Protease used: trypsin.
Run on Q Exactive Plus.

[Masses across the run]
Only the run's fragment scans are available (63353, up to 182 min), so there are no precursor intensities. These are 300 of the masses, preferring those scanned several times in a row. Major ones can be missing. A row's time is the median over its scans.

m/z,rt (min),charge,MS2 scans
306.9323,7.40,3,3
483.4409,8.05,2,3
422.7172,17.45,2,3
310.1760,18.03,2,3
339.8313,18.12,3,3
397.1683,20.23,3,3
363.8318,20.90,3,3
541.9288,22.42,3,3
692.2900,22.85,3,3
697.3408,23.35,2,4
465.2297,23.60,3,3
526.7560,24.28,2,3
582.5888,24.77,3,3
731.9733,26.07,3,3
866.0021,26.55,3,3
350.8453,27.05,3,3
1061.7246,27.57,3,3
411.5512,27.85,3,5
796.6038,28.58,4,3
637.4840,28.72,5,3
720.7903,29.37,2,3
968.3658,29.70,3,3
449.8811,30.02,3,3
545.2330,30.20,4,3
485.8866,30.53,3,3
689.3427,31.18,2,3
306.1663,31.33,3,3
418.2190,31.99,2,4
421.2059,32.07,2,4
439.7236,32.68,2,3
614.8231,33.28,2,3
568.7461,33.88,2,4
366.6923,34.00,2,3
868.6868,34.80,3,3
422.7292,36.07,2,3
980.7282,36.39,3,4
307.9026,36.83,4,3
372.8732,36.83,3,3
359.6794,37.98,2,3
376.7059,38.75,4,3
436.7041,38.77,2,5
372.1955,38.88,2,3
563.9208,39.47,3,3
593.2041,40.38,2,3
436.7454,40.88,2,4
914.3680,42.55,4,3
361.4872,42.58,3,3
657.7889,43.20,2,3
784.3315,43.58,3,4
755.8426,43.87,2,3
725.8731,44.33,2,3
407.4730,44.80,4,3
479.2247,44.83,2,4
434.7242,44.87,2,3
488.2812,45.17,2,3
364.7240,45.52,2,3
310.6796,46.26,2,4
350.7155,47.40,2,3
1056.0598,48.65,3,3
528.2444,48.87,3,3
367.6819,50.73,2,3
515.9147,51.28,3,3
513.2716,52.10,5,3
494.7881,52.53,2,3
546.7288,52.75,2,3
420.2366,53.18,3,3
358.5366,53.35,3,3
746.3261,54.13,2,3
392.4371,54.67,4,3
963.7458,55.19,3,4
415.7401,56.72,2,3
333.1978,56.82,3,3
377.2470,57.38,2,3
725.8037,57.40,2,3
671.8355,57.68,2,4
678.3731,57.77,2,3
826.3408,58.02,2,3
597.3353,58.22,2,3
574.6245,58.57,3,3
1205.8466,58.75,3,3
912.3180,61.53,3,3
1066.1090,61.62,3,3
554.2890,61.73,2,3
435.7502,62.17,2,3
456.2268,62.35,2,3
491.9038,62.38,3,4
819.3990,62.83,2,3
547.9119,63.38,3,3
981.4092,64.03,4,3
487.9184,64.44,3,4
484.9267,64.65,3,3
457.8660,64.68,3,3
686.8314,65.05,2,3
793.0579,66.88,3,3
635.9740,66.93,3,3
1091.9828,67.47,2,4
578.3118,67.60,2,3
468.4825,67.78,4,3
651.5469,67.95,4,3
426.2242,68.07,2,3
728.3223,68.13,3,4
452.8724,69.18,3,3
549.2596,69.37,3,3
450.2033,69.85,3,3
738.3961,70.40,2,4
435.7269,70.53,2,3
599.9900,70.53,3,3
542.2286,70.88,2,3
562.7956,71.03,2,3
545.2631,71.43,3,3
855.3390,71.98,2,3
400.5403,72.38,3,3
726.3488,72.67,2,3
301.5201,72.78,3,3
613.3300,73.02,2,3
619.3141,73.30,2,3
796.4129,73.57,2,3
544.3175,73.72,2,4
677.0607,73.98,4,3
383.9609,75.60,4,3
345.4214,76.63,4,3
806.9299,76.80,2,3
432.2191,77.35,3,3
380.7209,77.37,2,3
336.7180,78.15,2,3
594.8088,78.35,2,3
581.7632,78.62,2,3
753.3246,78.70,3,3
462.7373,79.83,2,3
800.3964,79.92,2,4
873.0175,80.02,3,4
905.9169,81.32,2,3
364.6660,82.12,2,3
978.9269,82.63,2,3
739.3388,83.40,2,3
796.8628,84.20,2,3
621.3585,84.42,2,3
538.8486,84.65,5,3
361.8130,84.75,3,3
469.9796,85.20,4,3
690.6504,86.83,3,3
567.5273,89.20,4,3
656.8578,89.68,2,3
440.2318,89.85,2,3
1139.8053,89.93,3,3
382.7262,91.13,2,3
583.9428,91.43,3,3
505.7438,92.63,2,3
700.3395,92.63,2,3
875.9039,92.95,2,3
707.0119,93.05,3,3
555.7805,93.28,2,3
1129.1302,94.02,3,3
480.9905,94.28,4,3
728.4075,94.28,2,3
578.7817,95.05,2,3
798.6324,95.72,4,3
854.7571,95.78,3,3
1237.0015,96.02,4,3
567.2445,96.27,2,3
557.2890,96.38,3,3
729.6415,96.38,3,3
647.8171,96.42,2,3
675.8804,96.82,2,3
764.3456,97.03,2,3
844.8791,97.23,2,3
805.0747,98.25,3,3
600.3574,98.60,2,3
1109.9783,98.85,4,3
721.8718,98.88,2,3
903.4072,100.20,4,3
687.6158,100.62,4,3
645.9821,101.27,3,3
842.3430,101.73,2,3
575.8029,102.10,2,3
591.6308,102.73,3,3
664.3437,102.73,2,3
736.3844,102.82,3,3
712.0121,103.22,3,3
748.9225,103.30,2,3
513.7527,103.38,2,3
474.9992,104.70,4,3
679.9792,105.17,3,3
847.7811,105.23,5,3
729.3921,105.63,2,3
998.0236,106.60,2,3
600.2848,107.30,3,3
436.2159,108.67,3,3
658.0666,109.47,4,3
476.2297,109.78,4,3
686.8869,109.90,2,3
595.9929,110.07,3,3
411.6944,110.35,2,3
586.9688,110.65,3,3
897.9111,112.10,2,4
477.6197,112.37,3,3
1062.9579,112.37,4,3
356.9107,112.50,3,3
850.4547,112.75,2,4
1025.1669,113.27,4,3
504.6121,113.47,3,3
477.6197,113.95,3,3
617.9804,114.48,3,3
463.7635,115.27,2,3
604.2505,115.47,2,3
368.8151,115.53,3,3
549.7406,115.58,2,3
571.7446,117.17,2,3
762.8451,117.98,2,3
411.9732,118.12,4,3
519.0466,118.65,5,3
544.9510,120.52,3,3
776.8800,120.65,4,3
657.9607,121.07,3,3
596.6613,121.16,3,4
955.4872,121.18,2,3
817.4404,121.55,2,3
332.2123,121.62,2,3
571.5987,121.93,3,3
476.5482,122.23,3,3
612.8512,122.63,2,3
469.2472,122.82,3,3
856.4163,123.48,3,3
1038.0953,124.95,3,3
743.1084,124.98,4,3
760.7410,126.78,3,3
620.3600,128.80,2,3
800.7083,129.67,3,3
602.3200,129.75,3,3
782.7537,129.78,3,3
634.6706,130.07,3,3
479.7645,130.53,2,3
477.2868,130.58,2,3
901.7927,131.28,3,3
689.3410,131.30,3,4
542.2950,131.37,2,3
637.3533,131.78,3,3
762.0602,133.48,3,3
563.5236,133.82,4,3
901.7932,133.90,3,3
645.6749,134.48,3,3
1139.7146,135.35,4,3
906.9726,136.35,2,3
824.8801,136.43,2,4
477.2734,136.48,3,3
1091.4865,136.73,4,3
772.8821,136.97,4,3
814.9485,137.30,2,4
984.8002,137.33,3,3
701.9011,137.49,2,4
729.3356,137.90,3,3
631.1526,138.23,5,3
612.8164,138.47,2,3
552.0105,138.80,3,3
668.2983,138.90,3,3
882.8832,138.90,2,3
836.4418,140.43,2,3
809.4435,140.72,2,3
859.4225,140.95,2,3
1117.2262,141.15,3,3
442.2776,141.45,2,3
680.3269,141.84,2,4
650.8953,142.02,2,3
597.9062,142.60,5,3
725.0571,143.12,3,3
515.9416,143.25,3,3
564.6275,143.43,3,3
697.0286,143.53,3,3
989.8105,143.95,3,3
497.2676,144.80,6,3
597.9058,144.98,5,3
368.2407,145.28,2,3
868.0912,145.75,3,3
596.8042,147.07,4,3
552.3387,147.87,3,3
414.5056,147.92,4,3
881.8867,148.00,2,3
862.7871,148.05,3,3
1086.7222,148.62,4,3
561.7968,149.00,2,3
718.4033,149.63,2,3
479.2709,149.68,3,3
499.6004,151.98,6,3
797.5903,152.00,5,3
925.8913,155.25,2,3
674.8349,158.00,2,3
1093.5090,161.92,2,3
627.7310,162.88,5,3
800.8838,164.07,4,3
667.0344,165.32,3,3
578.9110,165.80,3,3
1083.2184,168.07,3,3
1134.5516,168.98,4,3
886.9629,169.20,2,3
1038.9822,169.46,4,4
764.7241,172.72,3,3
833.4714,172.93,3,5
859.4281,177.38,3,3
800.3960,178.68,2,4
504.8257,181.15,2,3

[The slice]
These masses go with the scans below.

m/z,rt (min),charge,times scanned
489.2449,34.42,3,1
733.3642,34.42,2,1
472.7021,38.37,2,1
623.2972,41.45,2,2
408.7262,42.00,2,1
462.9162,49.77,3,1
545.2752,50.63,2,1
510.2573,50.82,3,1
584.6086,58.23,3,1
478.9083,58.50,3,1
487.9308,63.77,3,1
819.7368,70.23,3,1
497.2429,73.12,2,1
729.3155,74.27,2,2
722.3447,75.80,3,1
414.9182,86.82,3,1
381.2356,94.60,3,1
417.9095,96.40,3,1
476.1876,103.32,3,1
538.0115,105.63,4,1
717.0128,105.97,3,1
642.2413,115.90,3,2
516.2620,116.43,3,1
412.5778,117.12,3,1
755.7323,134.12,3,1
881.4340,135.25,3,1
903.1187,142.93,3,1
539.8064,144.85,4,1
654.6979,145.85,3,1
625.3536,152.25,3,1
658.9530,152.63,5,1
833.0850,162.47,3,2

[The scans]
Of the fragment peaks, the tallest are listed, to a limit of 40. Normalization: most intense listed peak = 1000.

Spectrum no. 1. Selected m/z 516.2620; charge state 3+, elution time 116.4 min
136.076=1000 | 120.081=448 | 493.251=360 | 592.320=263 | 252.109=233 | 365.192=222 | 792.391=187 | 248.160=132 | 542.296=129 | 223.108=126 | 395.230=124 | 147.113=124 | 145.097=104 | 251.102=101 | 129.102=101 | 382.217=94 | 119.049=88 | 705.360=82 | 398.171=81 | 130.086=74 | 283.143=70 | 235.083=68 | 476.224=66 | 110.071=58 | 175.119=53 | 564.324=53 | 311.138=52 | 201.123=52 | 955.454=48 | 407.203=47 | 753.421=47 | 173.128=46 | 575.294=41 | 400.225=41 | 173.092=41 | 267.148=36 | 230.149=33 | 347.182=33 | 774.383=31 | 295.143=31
Possible identities:
1. NHLQVYSYFFTK: 99%
Fragment ions: [(110.07, "Imm-H"), (120.08, "Imm-F"), (129.10, "y1-H2O"), (130.09, "y1-NH3"), (136.08, "Imm-Y"), (147.11, "y1"), (223.11, "internal YS-CO"), (230.15, "y2-H2O"), (235.08, "b2-NH3"), (248.16, "y2"), (251.10, "internal YS"), (252.11, "b2"), (267.15, "internal FF-CO"), (283.14, "internal YF-CO"), (295.14, "internal FF"), (311.14, "internal YF"), (347.18, "b3-H2O"), (365.19, "b3"), (395.23, "y3"), (398.17, "internal SYF"), (476.22, "b4-NH3"), (493.25, "b4"), (542.30, "y4"), (564.32, "a5"), (575.29, "b5-NH3"), (592.32, "b5"), (705.36, "y5"), (774.38, "y6-H2O"), (792.39, "y6"), (955.45, "y7")]

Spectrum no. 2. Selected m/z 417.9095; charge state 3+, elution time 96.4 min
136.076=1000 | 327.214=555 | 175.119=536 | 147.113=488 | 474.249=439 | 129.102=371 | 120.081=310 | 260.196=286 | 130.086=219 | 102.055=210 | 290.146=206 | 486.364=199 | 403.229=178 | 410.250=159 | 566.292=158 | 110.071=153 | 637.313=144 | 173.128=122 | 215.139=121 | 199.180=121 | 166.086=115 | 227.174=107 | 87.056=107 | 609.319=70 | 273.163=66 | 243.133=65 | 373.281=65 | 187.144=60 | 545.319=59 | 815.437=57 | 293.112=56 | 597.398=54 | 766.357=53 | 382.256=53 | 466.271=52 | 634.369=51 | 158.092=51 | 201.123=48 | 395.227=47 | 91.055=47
Possible identities:
1. RLGM[Oxidation]YELLLK: 99%
Fragment ions: [(102.06, "Imm-E"), (129.10, "y1-H2O"), (130.09, "y1-NH3"), (136.08, "Imm-Y"), (147.11, "y1"), (187.14, "y3++"), (199.18, "internal LL-CO"), (215.14, "internal EL-CO"), (227.17, "internal LL"), (243.13, "internal EL"), (260.20, "y2"), (293.11, "internal YE"), (327.21, "b3"), (373.28, "y3"), (410.25, "b4-CH4SO"), (474.25, "b4"), (486.36, "y4"), (597.40, "y5-H2O"), (609.32, "a5"), (637.31, "b5"), (766.36, "b6"), (815.44, "b7-CH4SO")]

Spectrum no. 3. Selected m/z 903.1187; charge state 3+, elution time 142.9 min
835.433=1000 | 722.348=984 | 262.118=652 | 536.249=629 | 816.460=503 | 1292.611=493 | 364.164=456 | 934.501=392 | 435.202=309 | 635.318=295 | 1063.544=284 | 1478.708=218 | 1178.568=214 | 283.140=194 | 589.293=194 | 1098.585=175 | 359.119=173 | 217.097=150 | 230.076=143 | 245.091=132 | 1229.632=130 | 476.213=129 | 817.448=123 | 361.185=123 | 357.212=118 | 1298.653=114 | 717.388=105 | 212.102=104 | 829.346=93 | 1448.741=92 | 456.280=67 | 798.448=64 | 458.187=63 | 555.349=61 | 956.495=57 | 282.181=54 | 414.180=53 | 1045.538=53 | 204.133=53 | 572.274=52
Possible identities:
1. FNVDLKVPNAMSVNDEVLSVTAC[Carbamidomethyl]GK: 99%
Fragment ions: [(204.13, "y2"), (212.10, "internal PN"), (230.08, "internal ND"), (245.09, "b2-NH3"), (262.12, "b2"), (283.14, "internal PNA"), (357.21, "internal DLK"), (359.12, "internal NDE"), (361.19, "b3"), (364.16, "y3"), (414.18, "internal PNAM"), (435.20, "y4"), (456.28, "internal VDLK"), (458.19, "internal VNDE"), (476.21, "b4"), (536.25, "y5"), (572.27, "b5-NH3"), (589.29, "b5"), (635.32, "y6"), (717.39, "b6"), (722.35, "y7"), (798.45, "b7-H2O"), (816.46, "b7"), (835.43, "y8"), (934.50, "y9"), (1045.54, "y10-H2O"), (1063.54, "y10"), (1098.59, "b10"), (1178.57, "y11"), (1229.63, "b11"), (1292.61, "y12"), (1298.65, "b12-H2O"), (1478.71, "y14")]

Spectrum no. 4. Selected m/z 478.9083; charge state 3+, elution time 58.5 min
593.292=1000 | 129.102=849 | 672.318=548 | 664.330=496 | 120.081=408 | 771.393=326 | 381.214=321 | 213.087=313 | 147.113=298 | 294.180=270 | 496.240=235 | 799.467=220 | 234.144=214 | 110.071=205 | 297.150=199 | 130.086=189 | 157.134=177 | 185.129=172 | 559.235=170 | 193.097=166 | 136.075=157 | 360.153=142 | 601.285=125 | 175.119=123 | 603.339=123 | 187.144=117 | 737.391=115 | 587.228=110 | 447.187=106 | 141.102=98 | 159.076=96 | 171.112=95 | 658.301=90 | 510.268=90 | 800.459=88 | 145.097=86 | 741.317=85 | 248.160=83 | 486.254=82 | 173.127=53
Possible identities:
1. IKEDDAVAPDFSK: 99%
Fragment ions: [(120.08, "Imm-F"), (129.10, "y1-H2O"), (130.09, "y1-NH3"), (147.11, "y1"), (171.11, "internal AV"), (213.09, "internal PD"), (234.14, "y2"), (297.15, "y5++"), (360.15, "internal PDF"), (381.21, "y3"), (447.19, "internal PDFS"), (486.25, "b4"), (496.24, "y4"), (593.29, "y5"), (601.29, "b5"), (664.33, "y6"), (672.32, "b6"), (771.39, "b7")]

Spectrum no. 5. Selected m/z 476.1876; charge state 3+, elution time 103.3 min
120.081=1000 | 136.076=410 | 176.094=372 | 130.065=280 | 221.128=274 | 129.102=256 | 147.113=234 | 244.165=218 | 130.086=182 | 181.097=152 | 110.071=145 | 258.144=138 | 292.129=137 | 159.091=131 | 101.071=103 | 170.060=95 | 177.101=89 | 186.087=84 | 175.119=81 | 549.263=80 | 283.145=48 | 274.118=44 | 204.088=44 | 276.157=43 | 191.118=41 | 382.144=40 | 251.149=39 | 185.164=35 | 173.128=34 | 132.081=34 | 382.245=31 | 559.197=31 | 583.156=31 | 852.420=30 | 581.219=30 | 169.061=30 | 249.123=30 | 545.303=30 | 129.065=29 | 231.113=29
Possible identities: unassigned

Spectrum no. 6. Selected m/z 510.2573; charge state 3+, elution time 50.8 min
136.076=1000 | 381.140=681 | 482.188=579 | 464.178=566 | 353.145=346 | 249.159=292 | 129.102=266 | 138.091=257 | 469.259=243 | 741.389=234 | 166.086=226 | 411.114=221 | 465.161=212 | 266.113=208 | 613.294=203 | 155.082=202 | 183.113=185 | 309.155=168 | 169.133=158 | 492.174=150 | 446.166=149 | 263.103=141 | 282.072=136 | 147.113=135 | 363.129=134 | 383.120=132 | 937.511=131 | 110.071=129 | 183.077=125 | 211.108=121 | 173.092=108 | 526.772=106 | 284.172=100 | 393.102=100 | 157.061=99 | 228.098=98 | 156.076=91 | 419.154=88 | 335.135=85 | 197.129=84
Possible identities:
1. EAYIDPVKAEEHK: 99%
Fragment ions: [(110.07, "Imm-H"), (129.10, "y1-H2O"), (136.08, "Imm-Y"), (147.11, "y1"), (173.09, "a2"), (183.08, "b2-H2O"), (284.17, "y2"), (469.26, "y8++"), (526.77, "y9++"), (613.29, "y5"), (741.39, "y6"), (937.51, "y8")]

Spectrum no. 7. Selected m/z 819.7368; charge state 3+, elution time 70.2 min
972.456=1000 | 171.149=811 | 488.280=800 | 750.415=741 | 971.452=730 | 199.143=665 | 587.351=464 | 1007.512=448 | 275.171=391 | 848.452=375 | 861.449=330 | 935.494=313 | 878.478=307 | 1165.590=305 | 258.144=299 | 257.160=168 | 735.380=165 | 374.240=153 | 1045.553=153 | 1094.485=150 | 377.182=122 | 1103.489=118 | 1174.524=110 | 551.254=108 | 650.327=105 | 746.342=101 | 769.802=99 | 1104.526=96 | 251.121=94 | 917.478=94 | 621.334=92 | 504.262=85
Possible identities:
1. VVVGEHNLSQNDGTEQYVNVQK: 99%
Fragment ions: [(171.15, "a2"), (199.14, "b2"), (257.16, "y2-H2O"), (258.14, "y2-NH3"), (275.17, "y2"), (374.24, "y3"), (377.18, "internal YVN"), (488.28, "y4"), (504.26, "y8++"), (587.35, "y5"), (621.33, "b6"), (735.38, "b7"), (750.42, "y6"), (848.45, "b8"), (861.45, "y7-NH3"), (878.48, "y7"), (917.48, "b9-H2O"), (935.49, "b9"), (1007.51, "y8"), (1045.55, "b10-H2O"), (1165.59, "y10")]

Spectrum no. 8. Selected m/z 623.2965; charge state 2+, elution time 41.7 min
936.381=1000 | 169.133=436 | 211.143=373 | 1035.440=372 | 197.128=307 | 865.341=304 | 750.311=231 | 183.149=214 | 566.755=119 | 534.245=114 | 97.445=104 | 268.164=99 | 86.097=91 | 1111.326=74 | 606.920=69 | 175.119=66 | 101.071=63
Possible identities:
1. LPVADSEAC[Carbamidomethyl]QR: 99%
Fragment ions: [(86.10, "Imm-L/I"), (101.07, "Imm-Q"), (169.13, "internal PV-CO"), (175.12, "y1"), (183.15, "a2"), (197.13, "internal PV"), (211.14, "b2"), (268.16, "internal PVA"), (534.25, "y4"), (566.76, "y10++"), (750.31, "y6"), (865.34, "y7"), (936.38, "y8"), (1035.44, "y9")]

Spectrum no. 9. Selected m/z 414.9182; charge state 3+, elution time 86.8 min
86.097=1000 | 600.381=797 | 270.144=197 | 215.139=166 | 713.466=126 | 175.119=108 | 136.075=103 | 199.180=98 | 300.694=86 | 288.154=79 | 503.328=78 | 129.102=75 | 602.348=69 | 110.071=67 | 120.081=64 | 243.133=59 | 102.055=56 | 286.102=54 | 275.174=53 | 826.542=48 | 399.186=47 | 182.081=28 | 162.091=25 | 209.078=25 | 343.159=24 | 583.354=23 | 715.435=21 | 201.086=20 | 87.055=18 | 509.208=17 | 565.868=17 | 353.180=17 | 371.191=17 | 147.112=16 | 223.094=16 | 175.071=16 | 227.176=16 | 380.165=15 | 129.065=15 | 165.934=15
Possible identities:
1. IESSLLPSLKR: 99%
Fragment ions: [(86.10, "Imm-L/I"), (102.06, "Imm-E"), (175.07, "internal SS"), (175.12, "y1"), (199.18, "internal LL-CO"), (215.14, "a2"), (227.18, "internal LL"), (243.13, "b2"), (270.14, "internal SSL-H2O"), (288.15, "internal SSL"), (300.69, "y5++"), (399.19, "b4-H2O"), (503.33, "y4"), (583.35, "y5-NH3"), (600.38, "y5"), (713.47, "y6"), (826.54, "y7")]

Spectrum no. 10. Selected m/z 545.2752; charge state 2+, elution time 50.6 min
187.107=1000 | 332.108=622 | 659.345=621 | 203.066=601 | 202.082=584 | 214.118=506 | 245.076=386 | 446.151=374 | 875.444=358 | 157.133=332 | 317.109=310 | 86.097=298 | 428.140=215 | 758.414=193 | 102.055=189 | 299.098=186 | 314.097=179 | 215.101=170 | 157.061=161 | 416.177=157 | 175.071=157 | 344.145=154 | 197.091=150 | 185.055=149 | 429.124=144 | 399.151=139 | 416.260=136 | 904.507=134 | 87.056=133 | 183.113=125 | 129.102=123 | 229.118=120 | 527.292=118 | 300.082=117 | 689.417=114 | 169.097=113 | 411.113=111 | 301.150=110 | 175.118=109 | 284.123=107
Possible identities:
1. DVSGDGELAVK: 40%
Fragment ions: [(86.10, "Imm-L/I"), (102.06, "Imm-E"), (129.10, "y1-H2O"), (187.11, "a2"), (197.09, "b2-H2O"), (215.10, "b2"), (284.12, "b3-H2O"), (317.11, "internal SGDG"), (875.44, "y9")]

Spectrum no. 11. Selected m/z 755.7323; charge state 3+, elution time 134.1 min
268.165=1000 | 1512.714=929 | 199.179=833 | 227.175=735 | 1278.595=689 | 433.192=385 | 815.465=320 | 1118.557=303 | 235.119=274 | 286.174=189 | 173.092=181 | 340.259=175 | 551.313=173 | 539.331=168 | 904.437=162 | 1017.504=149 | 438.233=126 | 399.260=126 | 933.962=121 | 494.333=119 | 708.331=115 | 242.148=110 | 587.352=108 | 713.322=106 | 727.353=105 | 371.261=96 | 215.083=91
Possible identities:
1. ATLLLIQPHC[Carbamidomethyl]TSDLDRVEAL: 99%
Fragment ions: [(173.09, "b2"), (199.18, "internal LL-CO"), (227.18, "internal LL"), (235.12, "internal PH"), (242.15, "internal IQ"), (268.17, "b3-H2O"), (286.17, "b3"), (340.26, "internal LLL"), (371.26, "a4"), (399.26, "b4"), (494.33, "b5-H2O"), (587.35, "y5"), (708.33, "y12++"), (815.47, "y7"), (933.96, "y16++"), (1017.50, "y9"), (1118.56, "y10"), (1278.60, "y11"), (1512.71, "y13")]

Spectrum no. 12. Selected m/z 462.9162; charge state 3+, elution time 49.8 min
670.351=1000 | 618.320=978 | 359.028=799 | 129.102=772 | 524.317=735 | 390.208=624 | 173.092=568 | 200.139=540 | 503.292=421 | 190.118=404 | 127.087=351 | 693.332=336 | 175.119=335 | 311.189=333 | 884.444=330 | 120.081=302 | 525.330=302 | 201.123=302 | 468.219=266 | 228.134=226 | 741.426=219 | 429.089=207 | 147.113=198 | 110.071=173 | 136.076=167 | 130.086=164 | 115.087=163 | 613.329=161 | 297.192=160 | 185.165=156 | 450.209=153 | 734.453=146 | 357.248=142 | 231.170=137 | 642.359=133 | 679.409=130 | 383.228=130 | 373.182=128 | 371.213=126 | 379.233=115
Possible identities:
1. LVRDEGVDINTR: 99%
Fragment ions: [(175.12, "y1"), (185.17, "a2"), (373.18, "y3-NH3"), (390.21, "y3"), (503.29, "y4"), (613.33, "b5"), (618.32, "y5"), (642.36, "a6"), (670.35, "b6"), (884.44, "b8")]

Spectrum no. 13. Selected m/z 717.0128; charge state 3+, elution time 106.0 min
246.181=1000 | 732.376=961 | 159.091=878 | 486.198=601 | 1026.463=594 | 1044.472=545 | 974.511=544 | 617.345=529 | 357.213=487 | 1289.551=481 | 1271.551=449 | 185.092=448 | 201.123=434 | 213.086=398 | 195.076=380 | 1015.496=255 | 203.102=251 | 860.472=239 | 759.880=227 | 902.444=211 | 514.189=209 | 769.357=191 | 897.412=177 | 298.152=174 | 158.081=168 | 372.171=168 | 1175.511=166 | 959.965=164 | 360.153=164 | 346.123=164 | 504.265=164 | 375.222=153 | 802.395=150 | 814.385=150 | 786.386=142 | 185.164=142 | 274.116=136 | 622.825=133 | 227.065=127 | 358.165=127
Possible identities:
1. ETDWVRQEMNKDLEEVK: 99%
Fragment ions: [(159.09, "Imm-W"), (203.10, "a2"), (213.09, "b2-H2O"), (246.18, "y2"), (346.12, "b3"), (357.21, "y3-H2O"), (375.22, "y3"), (504.27, "y4"), (514.19, "b4-H2O"), (617.35, "y5"), (732.38, "y6"), (759.88, "y12++"), (769.36, "b6-H2O"), (860.47, "y7"), (897.41, "b7-H2O"), (959.97, "y15++"), (974.51, "y8"), (1026.46, "b8-H2O"), (1044.47, "b8"), (1175.51, "b9"), (1271.55, "b10-H2O"), (1289.55, "b10")]

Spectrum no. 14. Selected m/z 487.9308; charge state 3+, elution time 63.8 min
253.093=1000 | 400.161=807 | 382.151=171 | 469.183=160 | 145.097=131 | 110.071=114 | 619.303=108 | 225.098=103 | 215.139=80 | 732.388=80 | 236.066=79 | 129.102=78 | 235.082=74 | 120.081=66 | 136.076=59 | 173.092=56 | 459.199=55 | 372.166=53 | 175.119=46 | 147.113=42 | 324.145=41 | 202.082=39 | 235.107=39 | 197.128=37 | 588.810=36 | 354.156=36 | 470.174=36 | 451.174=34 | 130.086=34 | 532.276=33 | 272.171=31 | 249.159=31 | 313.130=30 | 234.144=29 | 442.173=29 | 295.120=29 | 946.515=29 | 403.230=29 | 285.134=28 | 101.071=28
Possible identities:
1. TALTEDEKLNLSK: 90%
Fragment ions: [(129.10, "y1-H2O"), (130.09, "y1-NH3"), (145.10, "a2"), (147.11, "y1"), (173.09, "b2"), (234.14, "y2"), (588.81, "y10++"), (946.52, "y8")]

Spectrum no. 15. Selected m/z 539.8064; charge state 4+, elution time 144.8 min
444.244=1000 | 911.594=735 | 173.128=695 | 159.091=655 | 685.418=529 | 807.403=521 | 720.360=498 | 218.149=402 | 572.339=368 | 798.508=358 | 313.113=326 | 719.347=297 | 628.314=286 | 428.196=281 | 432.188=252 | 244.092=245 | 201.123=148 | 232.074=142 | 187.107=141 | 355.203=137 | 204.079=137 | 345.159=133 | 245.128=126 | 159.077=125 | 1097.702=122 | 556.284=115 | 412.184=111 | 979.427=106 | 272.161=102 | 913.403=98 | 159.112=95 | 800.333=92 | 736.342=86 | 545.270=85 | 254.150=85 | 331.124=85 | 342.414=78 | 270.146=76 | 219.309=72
Possible identities:
1. SLC[Carbamidomethyl]ALTAVDQSVLLLKPEAK: 99%
Fragment ions: [(159.11, "internal SV-CO"), (173.13, "a2"), (187.11, "internal SV"), (201.12, "b2"), (204.08, "internal C[Carbamidomethyl]A-CO"), (218.15, "y2"), (232.07, "internal C[Carbamidomethyl]A"), (244.09, "internal DQ"), (254.15, "internal TAV-H2O"), (272.16, "internal TAV"), (313.11, "internal DQS-H2O"), (331.12, "internal DQS"), (345.16, "internal LC[Carbamidomethyl]A"), (432.19, "b4"), (444.24, "y4"), (545.27, "b5"), (572.34, "y5"), (628.31, "b6-H2O"), (685.42, "y6"), (798.51, "y7"), (911.59, "y8"), (1097.70, "y10")]

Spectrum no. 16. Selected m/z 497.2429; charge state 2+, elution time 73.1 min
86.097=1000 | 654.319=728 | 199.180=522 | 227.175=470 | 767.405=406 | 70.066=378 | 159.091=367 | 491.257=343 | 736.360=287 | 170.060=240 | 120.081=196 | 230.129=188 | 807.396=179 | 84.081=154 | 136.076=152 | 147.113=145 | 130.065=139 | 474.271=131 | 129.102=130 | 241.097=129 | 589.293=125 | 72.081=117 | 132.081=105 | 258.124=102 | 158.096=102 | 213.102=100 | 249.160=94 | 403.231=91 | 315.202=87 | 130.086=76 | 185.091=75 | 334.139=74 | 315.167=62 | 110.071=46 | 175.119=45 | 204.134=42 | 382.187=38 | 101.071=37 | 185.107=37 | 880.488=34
Possible identities:
1. WAFDAAQGK: 99%
Fragment ions: [(84.08, "Imm-K-NH3"), (101.07, "Imm-Q"), (120.08, "Imm-F"), (129.10, "y1-H2O"), (130.09, "y1-NH3"), (147.11, "y1"), (159.09, "Imm-W"), (204.13, "y2"), (230.13, "a2"), (258.12, "b2"), (315.17, "y3-NH3"), (334.14, "internal AFD"), (403.23, "y4"), (474.27, "y5"), (589.29, "y6"), (736.36, "y7"), (807.40, "y8")]

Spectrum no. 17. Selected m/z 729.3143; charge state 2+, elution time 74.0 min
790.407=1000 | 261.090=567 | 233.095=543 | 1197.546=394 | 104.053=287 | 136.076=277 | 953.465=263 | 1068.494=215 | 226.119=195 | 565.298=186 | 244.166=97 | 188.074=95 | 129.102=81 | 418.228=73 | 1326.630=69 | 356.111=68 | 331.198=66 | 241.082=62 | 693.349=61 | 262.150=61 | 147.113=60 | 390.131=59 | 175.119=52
Possible identities:
1. MEEDYPQFSSPK: 99%
Fragment ions: [(104.05, "Imm-M"), (129.10, "y1-H2O"), (136.08, "Imm-Y"), (147.11, "y1"), (226.12, "internal PQ"), (233.10, "a2"), (244.17, "y2"), (261.09, "b2"), (331.20, "y3"), (390.13, "b3"), (418.23, "y4"), (565.30, "y5"), (693.35, "y6"), (790.41, "y7"), (953.47, "y8"), (1068.49, "y9"), (1197.55, "y10")]

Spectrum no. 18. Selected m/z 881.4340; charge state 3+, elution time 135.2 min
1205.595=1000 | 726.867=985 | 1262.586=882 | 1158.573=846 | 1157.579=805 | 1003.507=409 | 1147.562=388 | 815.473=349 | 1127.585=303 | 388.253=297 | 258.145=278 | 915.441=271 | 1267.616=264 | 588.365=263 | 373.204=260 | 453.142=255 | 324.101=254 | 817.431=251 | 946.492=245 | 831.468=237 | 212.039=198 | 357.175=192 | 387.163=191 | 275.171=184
Possible identities:
1. AKQQFLVYC[Carbamidomethyl]EIDGSGN[Deamidated]GWTVLQK: 90%
Fragment ions: [(258.15, "y2-NH3"), (275.17, "y2"), (388.25, "y3"), (453.14, "internal YC[Carbamidomethyl]E"), (588.37, "y5"), (815.47, "b7"), (831.47, "y7"), (946.49, "y8"), (1003.51, "y9"), (1147.56, "y11"), (1262.59, "y12"), (1267.62, "b10")]

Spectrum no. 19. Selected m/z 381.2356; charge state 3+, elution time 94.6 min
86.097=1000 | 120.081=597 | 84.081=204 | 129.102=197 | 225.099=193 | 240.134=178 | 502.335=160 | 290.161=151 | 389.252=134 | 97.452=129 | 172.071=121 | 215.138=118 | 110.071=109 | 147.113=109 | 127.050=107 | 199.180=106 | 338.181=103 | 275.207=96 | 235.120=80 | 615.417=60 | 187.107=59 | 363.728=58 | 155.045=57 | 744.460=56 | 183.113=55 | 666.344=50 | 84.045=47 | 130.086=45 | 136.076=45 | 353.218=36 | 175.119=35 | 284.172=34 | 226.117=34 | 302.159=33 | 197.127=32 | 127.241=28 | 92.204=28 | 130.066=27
Possible identities:
1. GNILEIINKK: 99%
Fragment ions: [(84.05, "Imm-E-H2O"), (84.08, "Imm-K-NH3"), (86.10, "Imm-L/I"), (129.10, "y1-H2O"), (130.09, "y1-NH3"), (147.11, "y1"), (155.05, "b2-NH3"), (172.07, "b2"), (275.21, "y2"), (363.73, "y6-H2O++"), (389.25, "y3"), (502.34, "y4"), (615.42, "y5"), (744.46, "y6")]

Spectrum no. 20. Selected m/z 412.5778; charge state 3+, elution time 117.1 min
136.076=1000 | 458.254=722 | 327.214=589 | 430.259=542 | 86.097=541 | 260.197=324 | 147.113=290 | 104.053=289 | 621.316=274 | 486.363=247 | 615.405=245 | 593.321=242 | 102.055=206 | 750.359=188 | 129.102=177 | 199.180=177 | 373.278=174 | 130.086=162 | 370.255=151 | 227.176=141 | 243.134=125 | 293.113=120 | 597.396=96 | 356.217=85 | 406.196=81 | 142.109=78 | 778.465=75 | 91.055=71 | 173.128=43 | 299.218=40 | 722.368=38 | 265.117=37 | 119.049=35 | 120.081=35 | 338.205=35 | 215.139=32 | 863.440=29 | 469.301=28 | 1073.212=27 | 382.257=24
Compared with scan 2, this peptide measures about 16.00 Da lighter. The peaks in common include scan 2's b3, y1, y2, y3 and y4. Shifted by that mass: that scan's b4 to 458.25, b5 to 621.32, b6 to 750.36.
Possible identities:
1. RLGMYELLLK: 99%
Fragment ions: [(86.10, "Imm-L/I"), (102.06, "Imm-E"), (104.05, "Imm-M"), (129.10, "y1-H2O"), (130.09, "y1-NH3"), (136.08, "Imm-Y"), (147.11, "y1"), (199.18, "internal LL-CO"), (215.14, "internal EL-CO"), (227.18, "internal LL"), (243.13, "internal EL"), (260.20, "y2"), (265.12, "internal YE-CO"), (293.11, "internal YE"), (299.22, "a3"), (327.21, "b3"), (338.21, "internal ELL-H2O"), (356.22, "internal ELL"), (373.28, "y3"), (406.20, "internal YEL"), (430.26, "a4"), (458.25, "b4"), (469.30, "internal ELLL"), (486.36, "y4"), (593.32, "a5"), (597.40, "y5-H2O"), (615.41, "y5"), (621.32, "b5"), (722.37, "a6"), (750.36, "b6"), (778.47, "y6"), (863.44, "b7")]

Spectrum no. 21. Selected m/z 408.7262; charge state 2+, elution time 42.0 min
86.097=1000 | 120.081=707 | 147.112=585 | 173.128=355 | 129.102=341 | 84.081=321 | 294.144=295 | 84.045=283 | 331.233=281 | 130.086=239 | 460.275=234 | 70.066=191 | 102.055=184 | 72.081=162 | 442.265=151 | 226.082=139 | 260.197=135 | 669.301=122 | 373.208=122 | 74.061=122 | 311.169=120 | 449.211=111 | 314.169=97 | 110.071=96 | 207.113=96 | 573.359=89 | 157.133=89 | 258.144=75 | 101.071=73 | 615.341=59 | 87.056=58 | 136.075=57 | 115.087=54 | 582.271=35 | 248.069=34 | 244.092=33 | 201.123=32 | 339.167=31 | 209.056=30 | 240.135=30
Possible identities:
1. ENIEAIK: 95%
Fragment ions: [(84.05, "Imm-E-H2O"), (84.08, "Imm-K-NH3"), (86.10, "Imm-L/I"), (87.06, "Imm-N"), (102.06, "a1"), (129.10, "y1-H2O"), (130.09, "y1-NH3"), (147.11, "y1"), (226.08, "b2-H2O"), (244.09, "b2"), (260.20, "y2"), (314.17, "internal IEA"), (331.23, "y3"), (339.17, "b3-H2O"), (442.27, "y4-H2O"), (460.28, "y4"), (573.36, "y5")]

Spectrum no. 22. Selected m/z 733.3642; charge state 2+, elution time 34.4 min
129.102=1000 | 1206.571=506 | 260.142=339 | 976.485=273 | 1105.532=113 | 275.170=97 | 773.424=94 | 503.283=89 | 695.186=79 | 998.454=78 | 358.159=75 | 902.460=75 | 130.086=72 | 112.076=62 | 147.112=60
Possible identities:
1. MKTEGTTVDEVQK: 99%
Fragment ions: [(129.10, "y1-H2O"), (130.09, "y1-NH3"), (147.11, "y1"), (260.14, "b2"), (275.17, "y2"), (503.28, "y4"), (976.49, "y9"), (1105.53, "y10"), (1206.57, "y11")]

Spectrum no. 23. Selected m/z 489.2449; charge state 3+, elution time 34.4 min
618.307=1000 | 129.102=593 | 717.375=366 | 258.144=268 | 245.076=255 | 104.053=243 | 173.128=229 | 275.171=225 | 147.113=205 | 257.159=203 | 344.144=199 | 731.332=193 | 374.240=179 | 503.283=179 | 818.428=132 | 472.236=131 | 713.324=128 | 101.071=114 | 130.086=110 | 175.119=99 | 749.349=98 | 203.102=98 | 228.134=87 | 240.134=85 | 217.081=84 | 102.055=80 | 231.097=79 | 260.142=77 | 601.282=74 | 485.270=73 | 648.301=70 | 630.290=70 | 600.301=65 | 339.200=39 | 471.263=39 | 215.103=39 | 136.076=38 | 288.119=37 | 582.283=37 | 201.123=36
Same neutral mass as scan 22, at another charge and at about the same time. The peaks in common include scan 22's b2, y1, y2 and y4.
Possible identities:
1. MKTEGTTVDEVQK: 99%
Fragment ions: [(101.07, "Imm-Q"), (102.06, "Imm-E"), (104.05, "Imm-M"), (129.10, "y1-H2O"), (130.09, "y1-NH3"), (147.11, "y1"), (173.13, "internal TV-CO"), (201.12, "internal TV"), (203.10, "internal TT"), (215.10, "internal VD"), (217.08, "internal DE-CO"), (228.13, "internal VQ"), (231.10, "internal TE"), (245.08, "internal DE"), (257.16, "y2-H2O"), (258.14, "y2-NH3"), (260.14, "b2"), (275.17, "y2"), (288.12, "internal TEG"), (344.14, "internal VDE"), (374.24, "y3"), (485.27, "y4-H2O"), (503.28, "y4"), (600.30, "y5-H2O"), (601.28, "y5-NH3"), (618.31, "y5"), (630.29, "b6-H2O"), (648.30, "b6"), (717.38, "y6"), (731.33, "b7-H2O"), (749.35, "b7"), (818.43, "y7")]

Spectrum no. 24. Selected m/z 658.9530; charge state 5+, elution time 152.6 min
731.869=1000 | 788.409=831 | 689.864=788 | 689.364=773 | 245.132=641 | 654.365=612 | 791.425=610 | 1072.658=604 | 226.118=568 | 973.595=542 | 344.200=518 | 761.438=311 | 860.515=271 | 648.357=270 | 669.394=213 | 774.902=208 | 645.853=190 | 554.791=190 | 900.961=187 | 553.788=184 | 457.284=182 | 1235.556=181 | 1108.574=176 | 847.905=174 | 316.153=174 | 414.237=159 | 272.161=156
Possible identities: no reliable match

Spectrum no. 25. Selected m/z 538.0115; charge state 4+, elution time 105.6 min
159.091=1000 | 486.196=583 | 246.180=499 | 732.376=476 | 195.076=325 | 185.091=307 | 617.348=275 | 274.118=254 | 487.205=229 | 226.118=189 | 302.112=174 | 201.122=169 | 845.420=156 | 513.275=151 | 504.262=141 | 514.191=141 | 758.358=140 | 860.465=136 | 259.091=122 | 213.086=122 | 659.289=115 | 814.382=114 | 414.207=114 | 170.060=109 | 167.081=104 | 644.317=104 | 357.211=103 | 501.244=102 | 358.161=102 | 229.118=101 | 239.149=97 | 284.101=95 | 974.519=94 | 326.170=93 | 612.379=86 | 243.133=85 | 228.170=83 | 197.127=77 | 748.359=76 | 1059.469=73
Same neutral mass as scan 13, at another charge and at about the same time. Shared peaks include scan 13's y2, y4, y5, y6, y7 and y8.
Possible identities:
1. ETDWVRQEMNKDLEEVK: 90%
Fragment ions: [(159.09, "Imm-W"), (201.12, "internal DL-CO"), (213.09, "b2-H2O"), (228.17, "y2-H2O"), (229.12, "internal DL"), (243.13, "internal LE"), (246.18, "y2"), (259.09, "internal EE"), (274.12, "internal DW-CO"), (302.11, "internal DW"), (357.21, "y3-H2O"), (358.16, "internal DLE"), (414.21, "internal RQE"), (487.21, "internal DLEE"), (504.26, "y4"), (513.28, "internal VRQE"), (514.19, "b4-H2O"), (617.35, "y5"), (732.38, "y6"), (814.38, "b13-H2O++"), (860.47, "y7"), (974.52, "y8")]

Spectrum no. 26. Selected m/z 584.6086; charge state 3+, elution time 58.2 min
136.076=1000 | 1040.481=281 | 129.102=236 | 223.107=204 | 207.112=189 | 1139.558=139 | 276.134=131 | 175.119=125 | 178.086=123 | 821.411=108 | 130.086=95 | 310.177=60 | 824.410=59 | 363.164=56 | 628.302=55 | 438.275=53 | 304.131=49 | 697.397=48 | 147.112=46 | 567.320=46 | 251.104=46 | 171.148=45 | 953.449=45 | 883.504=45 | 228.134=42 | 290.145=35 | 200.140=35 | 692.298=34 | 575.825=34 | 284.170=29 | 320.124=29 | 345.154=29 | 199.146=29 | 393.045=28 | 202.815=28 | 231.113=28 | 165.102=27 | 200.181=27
Possible identities:
1. YSSFQVSEEQEKYK: 99%
Fragment ions: [(129.10, "y1-H2O"), (130.09, "y1-NH3"), (136.08, "Imm-Y"), (147.11, "y1"), (200.14, "internal QV-CO"), (223.11, "a2"), (228.13, "internal QV"), (251.10, "b2"), (276.13, "internal FQ"), (310.18, "y2"), (320.12, "b3-H2O"), (345.15, "internal SFQ-H2O"), (363.16, "internal SFQ"), (438.28, "y3"), (567.32, "y4"), (824.41, "y6"), (953.45, "y7"), (1040.48, "y8"), (1139.56, "y9")]

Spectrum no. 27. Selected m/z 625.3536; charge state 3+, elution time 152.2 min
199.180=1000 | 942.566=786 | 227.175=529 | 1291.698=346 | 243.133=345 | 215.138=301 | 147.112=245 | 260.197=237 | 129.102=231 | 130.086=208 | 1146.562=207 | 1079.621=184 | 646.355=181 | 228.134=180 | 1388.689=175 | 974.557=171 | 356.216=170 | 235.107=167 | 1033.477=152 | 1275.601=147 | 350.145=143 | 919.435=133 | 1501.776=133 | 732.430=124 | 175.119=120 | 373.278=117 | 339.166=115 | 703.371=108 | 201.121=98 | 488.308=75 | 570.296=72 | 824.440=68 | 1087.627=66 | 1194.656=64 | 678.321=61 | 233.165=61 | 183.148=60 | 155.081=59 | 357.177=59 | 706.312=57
Possible identities:
1. ILEINPDHPIMIDLLK: 99%
Fragment ions: [(129.10, "y1-H2O"), (130.09, "y1-NH3"), (147.11, "y1"), (199.18, "a2"), (215.14, "internal LE-CO"), (227.18, "b2"), (228.13, "internal IN"), (243.13, "internal LE"), (260.20, "y2"), (339.17, "internal EIN-H2O"), (350.15, "internal PDH"), (356.22, "b3"), (357.18, "internal EIN"), (373.28, "y3"), (488.31, "y4"), (570.30, "internal PIMID"), (646.36, "y11++"), (703.37, "y12++"), (732.43, "y6"), (824.44, "y14++"), (942.57, "y8"), (1079.62, "y9"), (1194.66, "y10"), (1291.70, "y11"), (1501.78, "b13")]

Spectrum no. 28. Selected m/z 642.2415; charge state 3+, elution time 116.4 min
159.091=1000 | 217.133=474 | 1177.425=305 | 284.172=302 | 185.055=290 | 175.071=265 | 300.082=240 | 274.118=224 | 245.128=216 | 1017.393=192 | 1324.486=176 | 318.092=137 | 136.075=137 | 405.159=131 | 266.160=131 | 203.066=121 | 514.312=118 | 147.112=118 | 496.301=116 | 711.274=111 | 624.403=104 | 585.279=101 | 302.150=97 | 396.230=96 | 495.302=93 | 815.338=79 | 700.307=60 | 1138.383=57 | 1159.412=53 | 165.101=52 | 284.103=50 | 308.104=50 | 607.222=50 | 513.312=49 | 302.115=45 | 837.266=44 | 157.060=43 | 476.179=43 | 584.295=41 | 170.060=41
Possible identities:
1. DSDWPFC[Carbamidomethyl]SDDDWN[Deamidated]HK: 95%
Fragment ions: [(147.11, "y1"), (159.09, "Imm-W"), (175.07, "a2"), (185.06, "b2-H2O"), (203.07, "b2"), (217.13, "internal PF-CO"), (245.13, "internal PF"), (266.16, "y2-H2O"), (274.12, "internal DW-CO"), (284.17, "y2"), (300.08, "b3-H2O"), (302.12, "internal DW"), (308.10, "internal FC[Carbamidomethyl]"), (318.09, "b3"), (405.16, "internal PFC[Carbamidomethyl]"), (585.28, "y4"), (607.22, "internal PFC[Carbamidomethyl]SD"), (700.31, "y5"), (711.27, "y11++"), (815.34, "y6"), (1017.39, "y8"), (1159.41, "y9-H2O"), (1177.43, "y9"), (1324.49, "y10")]

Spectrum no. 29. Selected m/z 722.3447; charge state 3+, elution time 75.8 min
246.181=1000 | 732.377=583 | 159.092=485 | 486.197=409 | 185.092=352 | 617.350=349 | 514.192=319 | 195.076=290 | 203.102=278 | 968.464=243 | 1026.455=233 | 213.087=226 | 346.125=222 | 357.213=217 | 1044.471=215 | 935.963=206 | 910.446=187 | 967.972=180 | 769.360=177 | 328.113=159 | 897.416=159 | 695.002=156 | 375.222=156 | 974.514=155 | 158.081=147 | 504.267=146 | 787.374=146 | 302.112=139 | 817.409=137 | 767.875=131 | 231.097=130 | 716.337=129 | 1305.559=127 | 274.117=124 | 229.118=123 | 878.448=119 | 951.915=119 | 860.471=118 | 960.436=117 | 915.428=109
Compared with scan 25, the neutral mass is about 16.00 Da heavier. Recurring here: that scan's y2, y4, y5, y6, y7 and y8.
Possible identities:
1. ETDWVRQEM[Oxidation]NKDLEEVK: 99%
Fragment ions: [(159.09, "Imm-W"), (203.10, "a2"), (213.09, "b2-H2O"), (229.12, "internal DL"), (231.10, "b2"), (246.18, "y2"), (274.12, "internal DW-CO"), (302.11, "internal DW"), (328.11, "b3-H2O"), (346.13, "b3"), (357.21, "y3-H2O"), (375.22, "y3"), (504.27, "y4"), (514.19, "b4-H2O"), (617.35, "y5"), (716.34, "precursor-H2O+++"), (732.38, "y6"), (767.88, "y12++"), (769.36, "b6-H2O"), (787.37, "b6"), (817.41, "y13++"), (860.47, "y7"), (878.45, "y14-CH4SO++"), (897.42, "b7-H2O"), (910.45, "y14++"), (915.43, "b7"), (935.96, "y15-CH4SO++"), (951.92, "b15-NH3++"), (960.44, "b15++"), (967.97, "y15++"), (974.51, "y8"), (1026.46, "b8-H2O"), (1044.47, "b8"), (1305.56, "b10")]

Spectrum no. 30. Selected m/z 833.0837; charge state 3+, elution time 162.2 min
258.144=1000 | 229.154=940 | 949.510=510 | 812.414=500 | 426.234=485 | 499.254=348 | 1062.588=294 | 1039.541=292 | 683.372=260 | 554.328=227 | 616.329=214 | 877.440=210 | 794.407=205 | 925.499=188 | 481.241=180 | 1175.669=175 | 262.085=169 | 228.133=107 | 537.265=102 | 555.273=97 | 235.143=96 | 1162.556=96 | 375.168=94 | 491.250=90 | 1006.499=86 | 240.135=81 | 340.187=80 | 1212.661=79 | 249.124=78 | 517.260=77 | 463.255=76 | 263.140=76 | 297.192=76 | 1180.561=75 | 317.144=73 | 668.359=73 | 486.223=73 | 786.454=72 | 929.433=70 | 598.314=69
Possible identities: no reliable match

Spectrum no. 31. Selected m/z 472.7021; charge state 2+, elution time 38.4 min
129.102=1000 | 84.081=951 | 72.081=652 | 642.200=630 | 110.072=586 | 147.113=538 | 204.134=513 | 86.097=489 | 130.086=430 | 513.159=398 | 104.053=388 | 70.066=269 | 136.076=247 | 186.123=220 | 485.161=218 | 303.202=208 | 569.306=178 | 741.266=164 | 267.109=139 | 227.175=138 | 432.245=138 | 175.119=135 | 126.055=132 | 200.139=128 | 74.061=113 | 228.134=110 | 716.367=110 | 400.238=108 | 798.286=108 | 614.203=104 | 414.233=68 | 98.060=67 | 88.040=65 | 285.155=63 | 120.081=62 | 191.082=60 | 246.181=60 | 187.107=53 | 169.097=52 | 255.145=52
Possible identities:
1. C[Pyro-carbamidomethyl]TMHEVGK: 70%
Fragment ions: [(72.08, "Imm-V"), (74.06, "Imm-T"), (84.08, "Imm-K-NH3"), (104.05, "Imm-M"), (110.07, "Imm-H"), (129.10, "y1-H2O"), (130.09, "y1-NH3"), (147.11, "y1"), (186.12, "y2-H2O"), (187.11, "y2-NH3"), (204.13, "y2"), (267.11, "internal HE"), (285.16, "y5++"), (303.20, "y3"), (414.23, "y4-H2O"), (432.25, "y4"), (485.16, "a4"), (513.16, "b4"), (569.31, "y5"), (614.20, "a5"), (642.20, "b5"), (741.27, "b6"), (798.29, "b7")]

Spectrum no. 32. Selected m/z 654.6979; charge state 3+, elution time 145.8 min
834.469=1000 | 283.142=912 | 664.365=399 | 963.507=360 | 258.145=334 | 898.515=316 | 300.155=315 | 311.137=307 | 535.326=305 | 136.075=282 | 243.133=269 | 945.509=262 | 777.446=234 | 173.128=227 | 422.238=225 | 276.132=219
Possible identities:
1. LEKLESLSVEGLELFQK: 90%
Fragment ions: [(243.13, "b2"), (258.15, "y2-NH3"), (276.13, "internal FQ"), (300.16, "internal EGL"), (422.24, "y3"), (535.33, "y4"), (664.37, "y5"), (777.45, "y6"), (834.47, "y7"), (945.51, "y8-H2O"), (963.51, "y8")]

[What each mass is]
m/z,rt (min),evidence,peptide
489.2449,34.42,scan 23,MKTEGTTVDEVQK
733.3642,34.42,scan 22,MKTEGTTVDEVQK
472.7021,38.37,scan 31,C[Pyro-carbamidomethyl]TMHEVGK (uncertain)
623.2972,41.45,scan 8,LPVADSEAC[Carbamidomethyl]QR
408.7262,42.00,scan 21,ENIEAIK
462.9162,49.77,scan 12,LVRDEGVDINTR
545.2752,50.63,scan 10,DVSGDGELAVK (only a guess)
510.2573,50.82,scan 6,EAYIDPVKAEEHK
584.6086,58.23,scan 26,YSSFQVSEEQEKYK
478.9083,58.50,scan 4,IKEDDAVAPDFSK
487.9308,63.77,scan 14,TALTEDEKLNLSK
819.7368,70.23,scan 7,VVVGEHNLSQNDGTEQYVNVQK
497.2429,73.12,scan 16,WAFDAAQGK
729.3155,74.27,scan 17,MEEDYPQFSSPK
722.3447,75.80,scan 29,ETDWVRQEM[Oxidation]NKDLEEVK
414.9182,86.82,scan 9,IESSLLPSLKR
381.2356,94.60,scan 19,GNILEIINKK
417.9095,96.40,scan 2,RLGM[Oxidation]YELLLK
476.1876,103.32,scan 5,no label
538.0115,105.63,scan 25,ETDWVRQEMNKDLEEVK
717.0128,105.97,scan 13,ETDWVRQEMNKDLEEVK
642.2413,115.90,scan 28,DSDWPFC[Carbamidomethyl]SDDDWN[Deamidated]HK
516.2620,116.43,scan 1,NHLQVYSYFFTK
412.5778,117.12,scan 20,RLGMYELLLK
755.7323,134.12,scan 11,ATLLLIQPHC[Carbamidomethyl]TSDLDRVEAL
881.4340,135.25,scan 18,AKQQFLVYC[Carbamidomethyl]EIDGSGN[Deamidated]GWTVLQK
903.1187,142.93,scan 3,FNVDLKVPNAMSVNDEVLSVTAC[Carbamidomethyl]GK
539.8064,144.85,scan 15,SLC[Carbamidomethyl]ALTAVDQSVLLLKPEAK
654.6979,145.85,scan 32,LEKLESLSVEGLELFQK
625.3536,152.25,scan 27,ILEINPDHPIMIDLLK
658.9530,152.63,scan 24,no label
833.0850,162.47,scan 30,no label